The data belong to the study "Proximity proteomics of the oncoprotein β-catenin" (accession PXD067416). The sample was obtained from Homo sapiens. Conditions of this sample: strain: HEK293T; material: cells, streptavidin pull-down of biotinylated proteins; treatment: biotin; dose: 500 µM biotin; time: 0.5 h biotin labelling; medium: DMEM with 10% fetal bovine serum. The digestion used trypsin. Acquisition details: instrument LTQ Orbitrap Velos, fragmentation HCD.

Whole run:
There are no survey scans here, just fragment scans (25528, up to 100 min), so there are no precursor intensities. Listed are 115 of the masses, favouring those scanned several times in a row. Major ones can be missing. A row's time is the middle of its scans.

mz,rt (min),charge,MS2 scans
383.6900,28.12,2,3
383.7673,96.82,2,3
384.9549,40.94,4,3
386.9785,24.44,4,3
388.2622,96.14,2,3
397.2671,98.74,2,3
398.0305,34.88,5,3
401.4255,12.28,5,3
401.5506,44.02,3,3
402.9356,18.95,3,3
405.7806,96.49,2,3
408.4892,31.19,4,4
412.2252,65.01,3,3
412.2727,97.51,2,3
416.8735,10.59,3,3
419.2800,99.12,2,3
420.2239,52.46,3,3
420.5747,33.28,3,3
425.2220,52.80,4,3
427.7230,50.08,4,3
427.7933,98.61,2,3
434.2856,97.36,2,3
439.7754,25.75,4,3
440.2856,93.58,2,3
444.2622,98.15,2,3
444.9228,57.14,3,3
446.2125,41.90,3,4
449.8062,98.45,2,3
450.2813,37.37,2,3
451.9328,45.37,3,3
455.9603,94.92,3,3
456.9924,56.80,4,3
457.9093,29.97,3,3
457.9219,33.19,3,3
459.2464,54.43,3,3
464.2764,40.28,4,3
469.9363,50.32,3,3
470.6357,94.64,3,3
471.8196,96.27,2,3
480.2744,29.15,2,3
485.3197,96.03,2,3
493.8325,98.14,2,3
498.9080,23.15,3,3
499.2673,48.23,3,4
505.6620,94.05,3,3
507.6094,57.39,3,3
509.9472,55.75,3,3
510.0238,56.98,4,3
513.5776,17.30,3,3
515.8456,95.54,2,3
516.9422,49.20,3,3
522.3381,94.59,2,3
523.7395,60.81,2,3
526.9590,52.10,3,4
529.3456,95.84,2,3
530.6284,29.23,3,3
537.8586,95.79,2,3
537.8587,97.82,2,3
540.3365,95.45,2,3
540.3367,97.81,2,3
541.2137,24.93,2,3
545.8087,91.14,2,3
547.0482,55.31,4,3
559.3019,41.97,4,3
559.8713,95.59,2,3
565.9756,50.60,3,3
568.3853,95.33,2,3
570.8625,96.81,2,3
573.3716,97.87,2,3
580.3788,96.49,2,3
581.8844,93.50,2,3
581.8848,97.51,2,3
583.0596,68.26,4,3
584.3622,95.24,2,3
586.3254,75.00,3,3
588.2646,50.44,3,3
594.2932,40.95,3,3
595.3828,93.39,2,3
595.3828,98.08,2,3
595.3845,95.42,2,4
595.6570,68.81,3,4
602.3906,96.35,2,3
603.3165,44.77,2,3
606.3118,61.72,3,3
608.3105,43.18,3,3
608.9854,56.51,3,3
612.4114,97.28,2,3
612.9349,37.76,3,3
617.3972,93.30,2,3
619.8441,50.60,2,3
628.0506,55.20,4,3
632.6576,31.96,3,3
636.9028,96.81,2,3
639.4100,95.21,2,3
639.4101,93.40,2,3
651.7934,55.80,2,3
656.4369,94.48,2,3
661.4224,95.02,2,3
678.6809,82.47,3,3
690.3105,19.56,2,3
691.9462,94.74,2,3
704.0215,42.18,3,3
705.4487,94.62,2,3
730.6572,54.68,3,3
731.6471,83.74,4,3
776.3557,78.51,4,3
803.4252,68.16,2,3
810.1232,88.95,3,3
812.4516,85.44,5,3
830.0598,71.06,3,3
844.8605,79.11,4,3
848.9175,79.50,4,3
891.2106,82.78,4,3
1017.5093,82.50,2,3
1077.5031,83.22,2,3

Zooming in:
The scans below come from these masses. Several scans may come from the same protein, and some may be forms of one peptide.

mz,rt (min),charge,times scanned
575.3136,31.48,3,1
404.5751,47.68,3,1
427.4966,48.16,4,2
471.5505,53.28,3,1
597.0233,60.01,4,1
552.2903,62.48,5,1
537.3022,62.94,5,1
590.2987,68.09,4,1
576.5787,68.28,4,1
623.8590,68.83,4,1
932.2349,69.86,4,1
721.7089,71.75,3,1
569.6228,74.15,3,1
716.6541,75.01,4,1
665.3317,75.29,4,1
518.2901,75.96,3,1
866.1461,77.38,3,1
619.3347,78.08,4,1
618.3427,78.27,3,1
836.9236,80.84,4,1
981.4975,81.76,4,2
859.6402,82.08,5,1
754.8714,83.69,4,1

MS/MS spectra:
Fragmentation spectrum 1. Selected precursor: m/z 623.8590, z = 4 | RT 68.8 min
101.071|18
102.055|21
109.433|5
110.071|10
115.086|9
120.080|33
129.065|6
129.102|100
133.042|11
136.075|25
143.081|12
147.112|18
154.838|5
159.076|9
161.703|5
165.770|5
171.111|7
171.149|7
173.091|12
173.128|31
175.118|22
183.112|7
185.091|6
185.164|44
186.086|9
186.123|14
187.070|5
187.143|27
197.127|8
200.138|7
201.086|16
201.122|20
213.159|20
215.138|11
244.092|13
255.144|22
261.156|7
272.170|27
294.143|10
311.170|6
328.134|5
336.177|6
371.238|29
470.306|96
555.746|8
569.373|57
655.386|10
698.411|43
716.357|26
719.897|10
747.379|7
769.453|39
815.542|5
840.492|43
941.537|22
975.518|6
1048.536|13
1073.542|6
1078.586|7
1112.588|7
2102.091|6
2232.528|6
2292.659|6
Ranked matches:
1. VIGKGGKTVNELQNLTAAEVVVPR (fairly confident)
Source protein: Insulin-like growth factor 2 mRNA-binding protein 1 (IGF2BP1, Q9NZI8)
Labelled peaks: 101.071: immonium Q, 102.055: immonium E, 115.086: int. AA-CO, 143.081: int. AA, 171.111: int. IG, 173.091: int. TA, 173.128: int. TV-CO, 175.118: y1, 183.112: int. TV-H2O, 185.164: a2, 186.123: y3²⁺, 187.143: int. LT-CO, 197.127: int. VP, 201.086: int. AE, 201.122: int. TV, 213.159: b2, 215.138: int. LT, 244.092: int. NE, 255.144: y2-NH3, 272.170: y2, 371.238: y3, 470.306: y4, 569.373: y5, 698.411: y6, 719.897: b14²⁺, 769.453: y7, 840.492: y8, 941.537: y9

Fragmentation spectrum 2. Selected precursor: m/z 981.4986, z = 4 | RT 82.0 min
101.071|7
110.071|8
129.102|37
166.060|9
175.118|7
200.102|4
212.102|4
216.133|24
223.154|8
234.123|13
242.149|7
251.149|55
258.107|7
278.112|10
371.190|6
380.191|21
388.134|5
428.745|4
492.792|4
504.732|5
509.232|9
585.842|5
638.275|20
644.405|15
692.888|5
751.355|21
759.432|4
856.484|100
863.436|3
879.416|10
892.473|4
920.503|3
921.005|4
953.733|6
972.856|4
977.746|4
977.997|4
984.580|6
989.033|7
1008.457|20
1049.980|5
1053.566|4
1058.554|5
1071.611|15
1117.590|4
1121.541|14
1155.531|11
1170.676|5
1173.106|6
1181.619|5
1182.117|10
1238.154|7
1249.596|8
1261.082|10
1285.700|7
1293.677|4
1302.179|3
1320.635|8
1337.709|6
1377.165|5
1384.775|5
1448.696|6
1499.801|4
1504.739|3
Ranked matches:
1. LHEEEIQELQAQIQEQHVQIDVDVSKPDLTAALR (fairly confident)
Source protein: Vimentin (VIM, P08670)
Labelled peaks: 101.071: immonium Q, 110.071: immonium H, 175.118: y1, 200.102: int. QA, 216.133: int. SK, 223.154: a2, 242.149: int. IQ, 251.149: b2, 258.107: int. QE, 371.190: int. EIQ, 380.191: b3, 388.134: int. EEE, 428.745: y8²⁺, 492.792: y9²⁺, 504.732: b8²⁺, 509.232: b4, 585.842: y11²⁺, 638.275: b5, 644.405: y6, 692.888: y13²⁺, 751.355: b6, 759.432: y7, 856.484: y8, 879.416: b7, 920.503: y17²⁺, 921.005: y17²⁺ iso1, 984.580: y9, 989.033: y18²⁺, 1008.457: b8, 1071.611: y10, 1117.590: y20²⁺, 1121.541: b9, 1170.676: y11, 1173.106: y21-NH3²⁺, 1181.619: y21²⁺, 1182.117: y21²⁺ iso1, 1238.154: y22²⁺, 1249.596: b10, 1285.700: y12, 1293.677: y23-NH3²⁺, 1302.179: y23²⁺, 1320.635: b11, 1337.709: y24²⁺, 1377.165: b23²⁺, 1384.775: y13, 1448.696: b12, 1499.801: y14

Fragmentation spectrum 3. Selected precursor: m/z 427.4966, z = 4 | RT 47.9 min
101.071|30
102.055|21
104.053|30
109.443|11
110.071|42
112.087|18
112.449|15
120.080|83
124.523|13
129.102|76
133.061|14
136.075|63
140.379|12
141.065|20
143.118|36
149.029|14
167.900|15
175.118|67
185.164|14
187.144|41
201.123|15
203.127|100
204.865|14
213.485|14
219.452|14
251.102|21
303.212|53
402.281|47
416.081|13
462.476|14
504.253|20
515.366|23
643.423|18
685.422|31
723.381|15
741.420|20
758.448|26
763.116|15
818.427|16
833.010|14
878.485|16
Ranked matches:
1. ADHRVVGTIDQLVKR (fairly confident)
Source protein: SURP and G-patch domain-containing protein 2 (SUGP2, Q8IX01)
Labelled peaks: 101.071: immonium Q, 110.071: immonium H, 112.087: immonium R-NH3, 175.118: y1, 303.212: y2, 402.281: y3, 515.366: y4, 643.423: y5, 741.420: y6-NH3, 758.448: y6, 818.427: b8-H2O

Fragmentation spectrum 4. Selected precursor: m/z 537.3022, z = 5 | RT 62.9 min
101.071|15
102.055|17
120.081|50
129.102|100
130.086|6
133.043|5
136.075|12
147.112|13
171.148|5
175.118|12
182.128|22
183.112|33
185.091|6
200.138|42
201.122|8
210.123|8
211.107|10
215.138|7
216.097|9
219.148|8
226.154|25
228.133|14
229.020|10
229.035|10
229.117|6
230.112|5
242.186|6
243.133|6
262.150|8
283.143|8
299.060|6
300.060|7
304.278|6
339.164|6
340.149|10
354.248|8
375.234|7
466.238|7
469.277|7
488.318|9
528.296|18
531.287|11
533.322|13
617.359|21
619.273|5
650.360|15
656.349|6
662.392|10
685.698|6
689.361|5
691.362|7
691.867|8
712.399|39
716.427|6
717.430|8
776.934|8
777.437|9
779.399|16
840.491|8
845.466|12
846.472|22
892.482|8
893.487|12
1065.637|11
Ranked matches:
1. IKVFEGQTNIETSGLPKKPEITPR (fairly confident)
Source protein: SH3 domain-containing protein 19 (SH3D19, Q5HYK7)
Labelled peaks: 101.071: immonium Q, 102.055: immonium E, 120.081: immonium F, 175.118: y1, 242.186: b2, 354.248: int. PKK, 375.234: int. KVF, 469.277: y4-NH3, 488.318: b4, 533.322: y9²⁺, 617.359: b5, 712.399: y6, 776.934: y14²⁺, 777.437: y14²⁺ iso1, 840.491: y7, 1065.637: y9

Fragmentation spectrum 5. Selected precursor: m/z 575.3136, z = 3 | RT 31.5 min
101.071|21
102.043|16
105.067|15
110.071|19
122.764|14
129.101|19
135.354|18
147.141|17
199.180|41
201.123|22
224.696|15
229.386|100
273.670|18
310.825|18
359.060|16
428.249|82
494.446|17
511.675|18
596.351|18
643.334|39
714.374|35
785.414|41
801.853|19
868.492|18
Ranked matches:
1. AGELKVVNGAAASQPPSK (fairly confident)
Source protein: Splicing factor 3B subunit 1 (SF3B1, O75533)
Labelled peaks: 101.071: a2, 129.101: y1-H2O, 428.249: y4, 643.334: y6, 714.374: y7, 785.414: y8, 868.492: b9

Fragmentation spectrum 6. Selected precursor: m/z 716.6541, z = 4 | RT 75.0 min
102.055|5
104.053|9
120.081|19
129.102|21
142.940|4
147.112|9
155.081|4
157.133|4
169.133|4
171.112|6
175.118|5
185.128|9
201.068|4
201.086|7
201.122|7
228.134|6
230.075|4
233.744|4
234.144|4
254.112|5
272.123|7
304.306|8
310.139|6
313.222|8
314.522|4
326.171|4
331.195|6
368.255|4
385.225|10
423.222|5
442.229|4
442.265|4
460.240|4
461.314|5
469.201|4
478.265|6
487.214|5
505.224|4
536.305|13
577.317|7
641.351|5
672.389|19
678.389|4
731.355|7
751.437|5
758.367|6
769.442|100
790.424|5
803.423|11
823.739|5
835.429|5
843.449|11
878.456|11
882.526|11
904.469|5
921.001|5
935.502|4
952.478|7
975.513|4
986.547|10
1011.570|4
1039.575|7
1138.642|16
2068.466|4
Ranked matches:
1. SSGTTAKPLPVVKESSADLLLPPDIISK (fairly confident)
Source protein: Zinc finger protein 318 (ZNF318, Q5VUA4)
Labelled peaks: 102.055: immonium E, 129.102: y1-H2O, 147.112: y1, 201.122: int. IS, 234.144: y2, 310.139: int. PPD, 326.171: int. PDI, 385.225: y7²⁺, 423.222: int. LPPD, 487.214: b6-H2O, 505.224: b6, 536.305: int. PPDII, 672.389: y6, 751.437: y7-H2O, 769.442: y7, 790.424: y15-H2O²⁺, 843.449: b9, 878.456: b18²⁺, 882.526: y8, 1011.570: a11, 1039.575: b11, 1138.642: b12

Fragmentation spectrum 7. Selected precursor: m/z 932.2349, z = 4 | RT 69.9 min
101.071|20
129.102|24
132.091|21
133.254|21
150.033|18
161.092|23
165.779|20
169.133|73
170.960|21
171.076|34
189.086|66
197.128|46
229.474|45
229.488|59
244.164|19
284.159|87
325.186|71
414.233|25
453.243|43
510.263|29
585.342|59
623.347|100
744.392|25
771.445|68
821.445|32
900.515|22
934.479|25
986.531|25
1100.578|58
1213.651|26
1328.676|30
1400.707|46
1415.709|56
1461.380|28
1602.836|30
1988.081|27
Ranked matches:
1. STIPVQQGLPTSKSEITNQLSVSDINSQSVGGARPK isolated at M+2 (tentative)
2. STIPVQQ[Deamidated]GLPTSKSEITNQLSVSDINSQSVGGARPK isolated at M+1 (doubtful)
3. STIPVQ[Deamidated]QGLPTSKSEITNQLSVSDINSQSVGGARPK isolated at M+1 (doubtful)
4. STIPVQQGLPTSKSEITN[Deamidated]QLSVSDINSQSVGGARPK isolated at M+1 (doubtful)
Deamidation and a 13C precursor both add about 1 Da.
Source protein: Zinc finger FYVE domain-containing protein 16 (ZFYVE16, Q7Z3T8)
Labelled peaks, assuming the first: 101.071: immonium Q, 129.102: y1-H2O, 161.092: a2, 169.133: int. PV-CO, 171.076: b2-H2O, 189.086: b2, 197.128: int. PV, 244.164: y2, 284.159: b3-H2O, 325.186: int. PVQ, 414.233: int. PTSK, 453.243: int. PVQQ, 510.263: int. PVQQG, 585.342: y6, 623.347: int. PVQQGL, 771.445: y8, 986.531: y10, 1100.578: y11, 1213.651: y12, 1328.676: y13, 1400.707: y27²⁺, 1415.709: y14

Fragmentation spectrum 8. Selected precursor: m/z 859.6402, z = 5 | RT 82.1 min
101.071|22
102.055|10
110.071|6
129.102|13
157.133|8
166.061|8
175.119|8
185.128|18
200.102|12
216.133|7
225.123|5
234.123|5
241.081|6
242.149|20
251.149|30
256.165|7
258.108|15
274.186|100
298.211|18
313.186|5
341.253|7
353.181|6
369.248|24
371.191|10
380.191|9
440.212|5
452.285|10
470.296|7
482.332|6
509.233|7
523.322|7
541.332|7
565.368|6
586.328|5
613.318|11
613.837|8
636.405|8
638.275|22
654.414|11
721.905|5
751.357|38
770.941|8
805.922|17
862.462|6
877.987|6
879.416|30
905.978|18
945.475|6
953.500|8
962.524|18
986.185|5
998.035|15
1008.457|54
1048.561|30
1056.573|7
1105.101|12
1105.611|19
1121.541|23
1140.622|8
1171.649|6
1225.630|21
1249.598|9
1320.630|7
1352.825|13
Ranked matches:
1. LHEEEIQELQAQIQEQHVQIDVDVSKPDLTAALRDVR isolated at M+1 (tentative)
2. LHEEEIQELQAQIQ[Deamidated]EQHVQIDVDVSKPDLTAALRDVR (doubtful)
3. LHEEEIQELQAQIQEQ[Deamidated]HVQIDVDVSKPDLTAALRDVR (doubtful)
4. LHEEEIQELQAQ[Deamidated]IQEQHVQIDVDVSKPDLTAALRDVR (doubtful)
Source protein: Vimentin (VIM, P08670)
Labelled peaks, assuming the first: 101.071: immonium Q, 102.055: immonium E, 110.071: immonium H, 157.133: int. AL-CO, 175.119: y1, 185.128: int. AL, 200.102: int. QA, 216.133: int. SK, 242.149: int. IQ, 251.149: b2, 256.165: int. AAL, 258.108: int. QE, 274.186: y2, 313.186: int. LQA, 353.181: int. EIQ-H2O, 371.191: int. EIQ, 380.191: b3, 440.212: b7²⁺, 509.233: b4, 613.837: y11²⁺, 638.275: b5, 751.357: b6, 770.941: y14²⁺, 877.987: y16²⁺, 879.416: b7, 1008.457: b8, 1105.611: y20²⁺, 1121.541: b9, 1249.598: b10, 1320.630: b11

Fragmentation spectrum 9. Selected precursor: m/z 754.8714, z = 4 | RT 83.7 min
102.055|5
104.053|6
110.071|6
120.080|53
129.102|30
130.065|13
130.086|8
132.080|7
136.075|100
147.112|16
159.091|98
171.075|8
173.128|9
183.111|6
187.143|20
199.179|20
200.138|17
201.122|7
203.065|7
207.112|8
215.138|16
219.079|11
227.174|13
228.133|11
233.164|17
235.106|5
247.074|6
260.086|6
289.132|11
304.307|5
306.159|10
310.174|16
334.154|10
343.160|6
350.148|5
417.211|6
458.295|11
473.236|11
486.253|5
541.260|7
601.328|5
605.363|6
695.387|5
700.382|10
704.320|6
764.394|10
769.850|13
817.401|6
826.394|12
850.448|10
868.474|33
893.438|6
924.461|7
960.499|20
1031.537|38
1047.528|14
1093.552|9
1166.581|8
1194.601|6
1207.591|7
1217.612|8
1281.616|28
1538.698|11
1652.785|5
Ranked matches:
1. TLLKEDPAYWFLSDENSLEYKYYK isolated at M+1 (confident)
Source protein: SURP and G-patch domain-containing protein 2 (SUGP2, Q8IX01)
Labelled peaks: 102.055: immonium E, 120.080: immonium F, 129.102: y1-H2O, 130.086: y1-NH3, 136.075: immonium Y, 147.112: y1, 159.091: immonium W, 173.128: int. LS-CO, 183.111: int. LS-H2O, 187.143: a2, 199.179: int. LL-CO, 201.122: int. LS, 203.065: int. SD, 207.112: int. AY-CO, 215.138: b2, 227.174: int. LL, 235.106: int. AY, 306.159: int. WF-CO, 310.174: y2, 334.154: int. WF, 350.148: int. YW, 473.236: y3, 486.253: int. LKED, 601.328: y4, 700.382: b6, 764.394: y5, 769.850: y12²⁺, 826.394: y13²⁺, 868.474: b8, 893.438: y6, 1031.537: b9, 1093.552: y8, 1207.591: y9, 1217.612: b10, 1538.698: y12

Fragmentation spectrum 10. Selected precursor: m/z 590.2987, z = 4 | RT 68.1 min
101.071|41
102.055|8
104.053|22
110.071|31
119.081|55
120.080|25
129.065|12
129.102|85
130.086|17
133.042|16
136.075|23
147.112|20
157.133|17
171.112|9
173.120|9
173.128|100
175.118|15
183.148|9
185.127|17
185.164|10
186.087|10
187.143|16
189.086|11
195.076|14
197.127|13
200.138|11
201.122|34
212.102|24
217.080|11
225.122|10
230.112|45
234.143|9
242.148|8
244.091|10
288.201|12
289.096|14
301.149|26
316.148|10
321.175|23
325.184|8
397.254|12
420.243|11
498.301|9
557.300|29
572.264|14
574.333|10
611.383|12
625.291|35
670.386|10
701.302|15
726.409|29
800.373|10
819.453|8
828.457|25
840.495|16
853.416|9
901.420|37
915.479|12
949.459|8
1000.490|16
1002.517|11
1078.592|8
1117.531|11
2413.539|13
Ranked matches:
1. SLDLKDNDVIQDSSSALHVSSK (confident)
Source protein: Zinc finger FYVE domain-containing protein 16 (ZFYVE16, Q7Z3T8)
Labelled peaks: 101.071: immonium Q, 110.071: immonium H, 129.102: y1-H2O, 130.086: y1-NH3, 147.112: y1, 173.128: a2, 201.122: b2, 234.143: y2, 316.148: b3, 321.175: y3, 420.243: y4, 557.300: y5, 670.386: y6, 800.373: b15-H2O²⁺, 828.457: y8, 901.420: b8, 915.479: y9, 1000.490: b9, 1002.517: y10, 1117.531: y11

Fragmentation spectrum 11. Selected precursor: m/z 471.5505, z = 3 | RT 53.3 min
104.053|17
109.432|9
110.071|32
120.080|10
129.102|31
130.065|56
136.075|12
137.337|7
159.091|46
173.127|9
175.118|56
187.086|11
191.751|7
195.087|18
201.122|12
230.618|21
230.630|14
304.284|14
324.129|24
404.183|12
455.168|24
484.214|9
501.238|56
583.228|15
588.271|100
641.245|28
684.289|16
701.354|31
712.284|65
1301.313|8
Ranked matches:
1. HGEMWAISPNDR (confident)
Source protein: Erbin (ERBIN, Q96RT1)
Labelled peaks: 104.053: immonium M, 110.071: immonium H, 159.091: immonium W, 173.127: int. IS-CO, 175.118: y1, 195.087: b2, 201.122: int. IS, 324.129: b3, 404.183: y3, 455.168: b4, 484.214: y4-NH3, 501.238: y4, 588.271: y5, 641.245: b5, 684.289: a6, 701.354: y6, 712.284: b6

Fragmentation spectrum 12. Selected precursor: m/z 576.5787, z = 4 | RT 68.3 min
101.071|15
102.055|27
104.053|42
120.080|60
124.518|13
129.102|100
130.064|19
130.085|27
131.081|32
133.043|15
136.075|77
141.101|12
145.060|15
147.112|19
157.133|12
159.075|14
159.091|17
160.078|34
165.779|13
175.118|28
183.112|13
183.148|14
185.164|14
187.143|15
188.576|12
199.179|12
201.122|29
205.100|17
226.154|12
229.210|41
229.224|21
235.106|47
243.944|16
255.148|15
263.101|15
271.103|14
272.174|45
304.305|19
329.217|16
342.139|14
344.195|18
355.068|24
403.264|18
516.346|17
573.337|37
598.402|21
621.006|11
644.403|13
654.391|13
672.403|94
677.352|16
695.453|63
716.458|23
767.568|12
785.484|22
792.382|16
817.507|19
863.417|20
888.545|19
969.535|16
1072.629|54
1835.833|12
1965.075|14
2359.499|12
Ranked matches:
1. KLSPFVLSAGSGSPSATSILQKK (confident)
Source protein: Synergin gamma (SYNRG, Q9UMZ2)
Labelled peaks: 101.071: immonium Q, 120.080: immonium F, 129.102: y1-H2O, 130.085: y1-NH3, 147.112: y1, 329.217: b3, 344.195: int. PFV, 403.264: y3, 516.346: y4, 573.337: b5, 644.403: a6, 654.391: b6-H2O, 672.403: b6, 716.458: y6, 785.484: b7, 817.507: y7, 888.545: y8, 1072.629: y10

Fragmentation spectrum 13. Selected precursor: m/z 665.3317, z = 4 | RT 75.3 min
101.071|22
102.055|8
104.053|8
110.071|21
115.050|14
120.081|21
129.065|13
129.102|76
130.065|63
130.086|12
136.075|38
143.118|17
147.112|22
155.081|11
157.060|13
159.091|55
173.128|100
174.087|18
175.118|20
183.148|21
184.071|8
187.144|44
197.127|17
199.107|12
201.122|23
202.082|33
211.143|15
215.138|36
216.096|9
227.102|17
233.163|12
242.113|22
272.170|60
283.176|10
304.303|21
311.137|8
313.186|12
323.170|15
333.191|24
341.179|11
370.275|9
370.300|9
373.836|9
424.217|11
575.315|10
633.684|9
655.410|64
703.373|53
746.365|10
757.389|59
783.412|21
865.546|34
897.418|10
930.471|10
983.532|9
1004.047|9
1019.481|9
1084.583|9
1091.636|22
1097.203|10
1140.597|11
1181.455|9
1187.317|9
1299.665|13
Ranked matches:
1. NSDSKLTWSPGSVTNTSLAHELWK (fairly confident)
Source protein: Trinucleotide repeat-containing gene 6A protein (TNRC6A, Q8NDV7)
Labelled peaks: 102.055: immonium E, 110.071: immonium H, 129.102: y1-H2O, 130.086: y1-NH3, 147.112: y1, 159.091: immonium W, 174.087: a2, 184.071: b2-H2O, 202.082: b2, 242.113: int. SPG, 333.191: y2, 341.179: int. PGSV, 575.315: y4, 746.365: b7, 783.412: y6, 983.532: y8, 1019.481: b9, 1084.583: y9, 1299.665: y11

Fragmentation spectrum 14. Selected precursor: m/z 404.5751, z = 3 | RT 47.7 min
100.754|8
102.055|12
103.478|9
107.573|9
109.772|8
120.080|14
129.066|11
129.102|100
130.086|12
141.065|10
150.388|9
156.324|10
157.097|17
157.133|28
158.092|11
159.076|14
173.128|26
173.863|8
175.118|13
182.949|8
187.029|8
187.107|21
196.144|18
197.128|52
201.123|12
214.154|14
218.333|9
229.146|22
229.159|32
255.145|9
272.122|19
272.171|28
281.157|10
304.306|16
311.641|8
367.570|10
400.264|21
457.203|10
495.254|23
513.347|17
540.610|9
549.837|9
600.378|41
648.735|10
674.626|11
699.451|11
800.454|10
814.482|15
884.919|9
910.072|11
Ranked matches:
1. QLGVDVSIKPR (confident)
Source protein: Claspin (CLSPN, Q9HAW4)
Labelled peaks: 158.092: y1-NH3, 175.118: y1, 214.154: a2, 255.145: y2-NH3, 272.122: int. GVD, 272.171: y2, 281.157: b3-H2O, 400.264: y3, 495.254: b5-H2O, 513.347: y4, 600.378: y5, 699.451: y6, 814.482: y7

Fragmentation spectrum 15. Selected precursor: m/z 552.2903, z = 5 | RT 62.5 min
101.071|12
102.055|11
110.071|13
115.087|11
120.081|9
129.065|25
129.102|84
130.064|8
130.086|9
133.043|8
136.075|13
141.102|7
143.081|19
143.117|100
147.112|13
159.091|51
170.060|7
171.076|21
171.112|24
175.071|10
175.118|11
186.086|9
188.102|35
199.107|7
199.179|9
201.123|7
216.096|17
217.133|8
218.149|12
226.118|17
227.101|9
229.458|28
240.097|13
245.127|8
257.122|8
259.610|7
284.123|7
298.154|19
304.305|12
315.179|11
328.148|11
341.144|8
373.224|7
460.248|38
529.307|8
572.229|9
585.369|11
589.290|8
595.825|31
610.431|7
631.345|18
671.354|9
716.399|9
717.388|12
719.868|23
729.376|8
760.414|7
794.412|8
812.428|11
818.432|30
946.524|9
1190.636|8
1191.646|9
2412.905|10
Ranked matches:
1. GIWKPETPQDSSGLAPFKTKEPSTR (fairly confident)
Source protein: WASH complex subunit 2A (WASHC2A, Q641Q2) (or a close relative)
Labelled peaks: 101.071: immonium Q, 102.055: immonium E, 120.081: immonium F, 143.117: a2, 159.091: immonium W, 171.112: b2, 175.118: y1, 328.148: int. PET, 341.144: int. PQD, 373.224: int. PFK, 460.248: y4, 572.229: int. PQDSSG, 589.290: y5, 595.825: y10²⁺, 631.345: y11²⁺, 716.399: y13²⁺, 717.388: y6, 794.412: b7-H2O, 812.428: b7, 818.432: y7, 946.524: y8, 1190.636: y10, 1191.646: y10 iso1

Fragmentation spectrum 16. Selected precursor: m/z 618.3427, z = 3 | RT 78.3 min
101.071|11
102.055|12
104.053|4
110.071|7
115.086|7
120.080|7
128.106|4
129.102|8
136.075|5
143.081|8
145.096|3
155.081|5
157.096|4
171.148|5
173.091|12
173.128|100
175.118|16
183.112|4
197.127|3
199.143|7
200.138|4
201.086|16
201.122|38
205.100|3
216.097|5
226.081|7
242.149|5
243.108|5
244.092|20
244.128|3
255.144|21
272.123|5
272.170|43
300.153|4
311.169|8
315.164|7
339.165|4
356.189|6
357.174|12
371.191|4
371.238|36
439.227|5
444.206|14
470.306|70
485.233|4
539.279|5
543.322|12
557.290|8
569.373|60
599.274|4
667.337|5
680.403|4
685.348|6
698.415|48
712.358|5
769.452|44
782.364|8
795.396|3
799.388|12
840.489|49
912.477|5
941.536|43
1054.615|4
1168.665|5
Relative to scan 1, this peptide measures about 639.40 Da lighter. Recurring here: scan 1's y2, y3, y4, y5, y6, y7, y8 and y9.
Ranked matches:
1. TVNELQNLTAAEVVVPR (confident)
Source protein: Insulin-like growth factor 2 mRNA-binding protein 1 (IGF2BP1, Q9NZI8)
Labelled peaks: 101.071: immonium Q, 102.055: immonium E, 115.086: int. AA-CO, 143.081: int. AA, 145.096: int. TA-CO, 155.081: int. TA-H2O, 171.148: int. VV-CO, 173.091: int. TA, 173.128: a2, 175.118: y1, 183.112: b2-H2O, 197.127: int. VP, 199.143: int. VV, 201.086: int. AE, 201.122: b2, 216.097: int. NE-CO, 226.081: int. NE-H2O, 242.149: int. LQ, 243.108: int. QN, 244.092: int. NE, 244.128: int. TAA, 255.144: y2-NH3, 272.123: int. AAE, 272.170: y2, 300.153: int. AEV, 315.164: b3, 339.165: int. NEL-H2O, 356.189: int. LQN, 357.174: int. NEL, 371.191: int. ELQ, 371.238: y3, 444.206: b4, 470.306: y4, 485.233: int. NELQ, 539.279: b5-H2O, 557.290: b5, 569.373: y5, 667.337: b6-H2O, 680.403: y6-H2O, 685.348: b6, 698.415: y6, 769.452: y7, 782.364: b7-NH3, 799.388: b7, 840.489: y8, 912.477: b8, 941.536: y9, 1054.615: y10, 1168.665: y11

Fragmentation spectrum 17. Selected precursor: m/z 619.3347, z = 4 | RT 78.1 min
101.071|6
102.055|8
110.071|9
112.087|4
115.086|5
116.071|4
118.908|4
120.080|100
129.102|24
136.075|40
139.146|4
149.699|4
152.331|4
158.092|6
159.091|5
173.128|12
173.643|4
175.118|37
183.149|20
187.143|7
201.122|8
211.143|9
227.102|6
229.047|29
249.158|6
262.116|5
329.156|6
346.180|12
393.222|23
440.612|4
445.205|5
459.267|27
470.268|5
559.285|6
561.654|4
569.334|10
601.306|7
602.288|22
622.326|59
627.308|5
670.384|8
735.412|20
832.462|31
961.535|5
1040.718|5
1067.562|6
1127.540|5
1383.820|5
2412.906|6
Ranked matches:
1. VRDVVTKYSNFVSFPLYLNGR (confident)
Source protein: Heat shock protein 75 kDa, mitochondrial (TRAP1, Q12931)
Labelled peaks: 112.087: immonium R-NH3, 120.080: b2-NH3²⁺, 136.075: immonium Y, 158.092: y1-NH3, 173.128: int. VT-CO, 175.118: y1, 183.149: int. PL-CO, 201.122: int. VT, 211.143: int. PL, 262.116: int. NF, 329.156: y3-NH3, 346.180: y3, 459.267: y4, 470.268: b4, 569.334: b5, 622.326: y5, 670.384: b6, 735.412: y6, 832.462: y7, 961.535: b8

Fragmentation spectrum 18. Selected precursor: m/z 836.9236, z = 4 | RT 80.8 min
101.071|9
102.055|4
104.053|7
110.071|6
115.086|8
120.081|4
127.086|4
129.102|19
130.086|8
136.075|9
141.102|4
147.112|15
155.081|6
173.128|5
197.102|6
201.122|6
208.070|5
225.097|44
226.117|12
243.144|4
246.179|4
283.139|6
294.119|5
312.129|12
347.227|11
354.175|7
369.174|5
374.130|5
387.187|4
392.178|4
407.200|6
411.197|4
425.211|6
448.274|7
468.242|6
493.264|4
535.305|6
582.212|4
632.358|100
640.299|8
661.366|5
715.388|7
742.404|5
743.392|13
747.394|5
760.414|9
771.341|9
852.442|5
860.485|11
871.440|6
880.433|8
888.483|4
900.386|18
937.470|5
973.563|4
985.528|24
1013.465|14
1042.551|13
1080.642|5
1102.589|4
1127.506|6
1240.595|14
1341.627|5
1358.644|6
Ranked matches:
1. SHSITNMEIGGLKIYDILSDNGPQQPSTTVK isolated at M+1 (fairly confident)
2. SHSITNMEIGGLKIYDILSDN[Deamidated]GPQQPSTTVK (doubtful)
Deamidation and a 13C precursor both add about 1 Da.
Source protein: Erbin (ERBIN, Q96RT1)
Labelled peaks, assuming the first: 101.071: immonium Q, 102.055: immonium E, 104.053: immonium M, 110.071: immonium H, 127.086: int. GP-CO, 129.102: y1-H2O, 130.086: y1-NH3, 136.075: immonium Y, 147.112: y1, 155.081: int. GP, 173.128: int. SI-CO, 197.102: a2, 201.122: int. SI, 225.097: b2, 226.117: int. PQ, 246.179: y2, 283.139: int. GPQ, 294.119: b3-H2O, 312.129: b3, 347.227: y3, 354.175: int. PQQ, 374.130: int. SDNG, 387.187: int. PSTT, 392.178: int. IYD, 407.200: b4-H2O, 411.197: int. GPQQ, 425.211: b4, 448.274: y4, 493.264: y9²⁺, 535.305: y5, 632.358: y6, 640.299: b6, 742.404: y7-H2O, 743.392: y7-NH3, 760.414: y7, 771.341: b7, 871.440: y8-NH3, 880.433: b16²⁺, 900.386: b8, 985.528: y9, 1013.465: b9, 1042.551: y10, 1127.506: b11, 1240.595: b12, 1341.627: y13-NH3, 1358.644: y13

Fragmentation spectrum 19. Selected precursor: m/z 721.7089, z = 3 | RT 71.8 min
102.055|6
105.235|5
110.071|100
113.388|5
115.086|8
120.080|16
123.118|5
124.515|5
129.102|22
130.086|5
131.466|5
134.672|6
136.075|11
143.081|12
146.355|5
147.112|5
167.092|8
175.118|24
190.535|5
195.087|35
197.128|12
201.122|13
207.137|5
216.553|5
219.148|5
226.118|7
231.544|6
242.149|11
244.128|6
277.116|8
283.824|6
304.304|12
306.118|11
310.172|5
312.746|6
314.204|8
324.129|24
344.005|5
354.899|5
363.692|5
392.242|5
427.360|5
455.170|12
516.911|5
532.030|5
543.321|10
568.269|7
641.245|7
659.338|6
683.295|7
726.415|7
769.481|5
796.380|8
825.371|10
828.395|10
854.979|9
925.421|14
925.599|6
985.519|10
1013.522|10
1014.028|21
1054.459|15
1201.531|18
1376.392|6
Relative to scan 11, the neutral mass is about 750.48 Da heavier. Shared peaks include scan 11's b2, b3, b4, b5 and y1.
Ranked matches:
1. HGEMWAISPNDRLIPAVTR (confident)
Source protein: Erbin (ERBIN, Q96RT1)
Labelled peaks: 102.055: immonium E, 110.071: immonium H, 167.092: a2, 175.118: y1, 195.087: b2, 201.122: int. IS, 306.118: b3-H2O, 324.129: b3, 455.170: b4, 543.321: y5, 641.245: b5, 726.415: y13²⁺, 769.481: y7, 825.371: b7, 854.979: y15²⁺, 925.599: y8, 1013.522: y18²⁺, 1014.028: y18²⁺ iso1

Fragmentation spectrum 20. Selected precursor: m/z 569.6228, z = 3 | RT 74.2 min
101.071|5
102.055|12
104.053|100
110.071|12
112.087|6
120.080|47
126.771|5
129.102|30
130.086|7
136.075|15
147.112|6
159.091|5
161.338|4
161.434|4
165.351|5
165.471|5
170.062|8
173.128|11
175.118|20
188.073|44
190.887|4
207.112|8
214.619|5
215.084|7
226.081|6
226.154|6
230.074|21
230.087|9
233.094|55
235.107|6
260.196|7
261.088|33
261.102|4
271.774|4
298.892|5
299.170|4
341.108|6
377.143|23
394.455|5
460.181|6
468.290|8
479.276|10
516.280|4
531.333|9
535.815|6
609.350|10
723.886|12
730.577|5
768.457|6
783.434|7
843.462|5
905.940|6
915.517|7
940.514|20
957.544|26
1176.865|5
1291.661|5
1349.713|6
Ranked matches:
1. MENDFLPSLELSRR (fairly confident)
Source protein: Inositol polyphosphate 5-phosphatase OCRL (OCRL, Q01968)
Labelled peaks: 102.055: immonium E, 104.053: immonium M, 112.087: immonium R-NH3, 120.080: immonium F, 175.118: y1, 230.074: int. ND, 233.094: a2, 261.088: b2, 377.143: int. NDF, 479.276: y8²⁺, 531.333: y4, 535.815: y9²⁺, 609.350: y10²⁺, 723.886: y12²⁺, 843.462: y7-NH3, 940.514: y8-NH3, 957.544: y8

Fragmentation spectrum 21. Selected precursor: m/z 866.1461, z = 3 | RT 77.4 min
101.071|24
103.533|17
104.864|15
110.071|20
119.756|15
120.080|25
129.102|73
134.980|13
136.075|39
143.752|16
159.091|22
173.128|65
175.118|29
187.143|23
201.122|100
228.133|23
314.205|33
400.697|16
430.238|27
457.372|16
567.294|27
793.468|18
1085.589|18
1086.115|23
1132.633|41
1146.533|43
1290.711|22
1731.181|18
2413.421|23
Ranked matches:
1. SLLNPQDTPVKISAPELLLHSPAR (fairly confident)
Source protein: Zinc finger protein 318 (ZNF318, Q5VUA4)
Labelled peaks: 101.071: immonium Q, 110.071: immonium H, 173.128: a2, 175.118: y1, 201.122: b2, 228.133: int. LN, 314.205: b3, 430.238: y4, 567.294: y5, 793.468: y7, 1132.633: y10, 1290.711: y12

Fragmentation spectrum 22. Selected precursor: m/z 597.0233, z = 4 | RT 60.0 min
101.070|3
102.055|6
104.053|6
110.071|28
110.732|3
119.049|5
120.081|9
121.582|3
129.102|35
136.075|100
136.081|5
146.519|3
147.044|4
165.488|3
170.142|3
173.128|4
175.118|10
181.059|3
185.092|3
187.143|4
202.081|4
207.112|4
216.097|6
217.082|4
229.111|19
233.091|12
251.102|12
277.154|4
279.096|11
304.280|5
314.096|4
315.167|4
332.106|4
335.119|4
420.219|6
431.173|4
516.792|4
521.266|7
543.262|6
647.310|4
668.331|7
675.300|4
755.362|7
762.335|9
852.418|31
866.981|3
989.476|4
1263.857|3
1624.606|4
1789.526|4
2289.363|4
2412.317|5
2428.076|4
Ranked matches:
1. YDDTVKINSMGGDHPSFTSGTR (fairly confident)
Source protein: Zinc finger protein 318 (ZNF318, Q5VUA4)
Labelled peaks: 104.053: immonium M, 110.071: immonium H, 120.081: immonium F, 136.075: immonium Y, 175.118: y1, 185.092: int. PS, 202.081: int. NS, 217.082: int. DT, 251.102: a2, 279.096: b2, 314.096: int. DDT-H2O, 315.167: int. INS, 332.106: int. DDT, 420.219: y4, 431.173: int. DDTV, 521.266: y5, 668.331: y6, 675.300: y13²⁺, 755.362: y7, 852.418: y8, 989.476: y9

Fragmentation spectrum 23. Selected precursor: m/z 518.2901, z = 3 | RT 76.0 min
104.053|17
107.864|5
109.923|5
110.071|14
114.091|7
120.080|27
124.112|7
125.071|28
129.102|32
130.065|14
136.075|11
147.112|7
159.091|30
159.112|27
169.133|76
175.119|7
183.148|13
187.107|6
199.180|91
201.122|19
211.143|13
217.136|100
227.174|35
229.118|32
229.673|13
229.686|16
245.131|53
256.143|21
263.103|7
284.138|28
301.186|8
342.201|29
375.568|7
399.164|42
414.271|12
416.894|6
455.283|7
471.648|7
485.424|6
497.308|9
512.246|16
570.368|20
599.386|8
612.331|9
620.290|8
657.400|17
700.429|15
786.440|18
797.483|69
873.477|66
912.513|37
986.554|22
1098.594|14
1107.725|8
Ranked matches:
1. IMLPWDPTGKIGPK (confident)
Source protein: Small ribosomal subunit protein uS3 (RPS3, P23396)
Labelled peaks: 104.053: immonium M, 129.102: y1-H2O, 147.112: y1, 159.091: immonium W, 217.136: a2, 245.131: b2, 301.186: y3, 342.201: y7-NH3²⁺, 399.164: int. PWD, 414.271: y4, 497.308: int. PTGKI, 512.246: int. LPWD, 599.386: y6, 700.429: y7, 797.483: y8, 912.513: y9, 1098.594: y10
Likely also present: IILDLISESPIKGR, 3+, precursor 518.65. Ions: 175.119: y1, 227.174: b2, 455.283: b4, 570.368: y5, 657.400: y6, 786.440: y7, 873.477: y8, 986.554: y9

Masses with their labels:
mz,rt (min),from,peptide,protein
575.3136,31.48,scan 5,AGELKVVNGAAASQPPSK,SF3B1
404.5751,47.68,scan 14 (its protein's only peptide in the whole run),QLGVDVSIKPR,CLSPN (rests on one peptide)
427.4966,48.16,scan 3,ADHRVVGTIDQLVKR,SUGP2
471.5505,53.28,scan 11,HGEMWAISPNDR,ERBIN
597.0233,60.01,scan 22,YDDTVKINSMGGDHPSFTSGTR,ZNF318
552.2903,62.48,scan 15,GIWKPETPQDSSGLAPFKTKEPSTR,WASHC2A (or a close relative)
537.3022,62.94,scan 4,IKVFEGQTNIETSGLPKKPEITPR,SH3D19
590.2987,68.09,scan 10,SLDLKDNDVIQDSSSALHVSSK,ZFYVE16
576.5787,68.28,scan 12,KLSPFVLSAGSGSPSATSILQKK,SYNRG
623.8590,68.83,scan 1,VIGKGGKTVNELQNLTAAEVVVPR,IGF2BP1
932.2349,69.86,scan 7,STIPVQQGLPTSKSEITNQLSVSDINSQSVGGARPK isolated at M+2 (uncertain),ZFYVE16
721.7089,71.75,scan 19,HGEMWAISPNDRLIPAVTR,ERBIN
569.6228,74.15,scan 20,MENDFLPSLELSRR,OCRL
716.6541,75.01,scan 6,SSGTTAKPLPVVKESSADLLLPPDIISK,ZNF318
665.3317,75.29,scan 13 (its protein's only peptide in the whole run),NSDSKLTWSPGSVTNTSLAHELWK,TNRC6A (rests on one peptide)
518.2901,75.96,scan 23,IMLPWDPTGKIGPK,RPS3
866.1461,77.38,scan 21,SLLNPQDTPVKISAPELLLHSPAR,ZNF318
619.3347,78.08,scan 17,VRDVVTKYSNFVSFPLYLNGR,TRAP1
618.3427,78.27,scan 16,TVNELQNLTAAEVVVPR,IGF2BP1
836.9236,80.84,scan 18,SHSITNMEIGGLKIYDILSDNGPQQPSTTVK isolated at M+1,ERBIN
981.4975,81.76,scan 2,LHEEEIQELQAQIQEQHVQIDVDVSKPDLTAALR,VIM
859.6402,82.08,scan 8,LHEEEIQELQAQIQEQHVQIDVDVSKPDLTAALRDVR isolated at M+1 (modification uncertain),VIM
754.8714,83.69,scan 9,TLLKEDPAYWFLSDENSLEYKYYK isolated at M+1,SUGP2

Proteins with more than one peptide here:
- Scans 1 and 16: 2 peptides of Insulin-like growth factor 2 mRNA-binding protein 1 (IGF2BP1, Q9NZI8). These scans cover residues 502-525 of its 577 residues.
- Scans 2 and 8: 2 peptides of Vimentin (VIM, P08670). These scans cover residues 237-273 of its 466 residues.
- Scans 3 and 9: 2 peptides of SURP and G-patch domain-containing protein 2 (SUGP2, Q8IX01). These scans cover residues 582-596 and 608-631 of its 1082 residues.
- Scans 6, 21 and 22: 3 peptides of Zinc finger protein 318 (ZNF318, Q5VUA4). These scans cover residues 276-297, 1381-1408 and 1876-1899 of its 2279 residues.
- Scans 7 and 10: 2 peptides of Zinc finger FYVE domain-containing protein 16 (ZFYVE16, Q7Z3T8). These scans cover residues 348-369 and 615-650 of its 1539 residues.
- Scans 11, 18 and 19: 3 peptides of Erbin (ERBIN, Q96RT1). These scans cover residues 870-900 and 1053-1071 of its 1412 residues.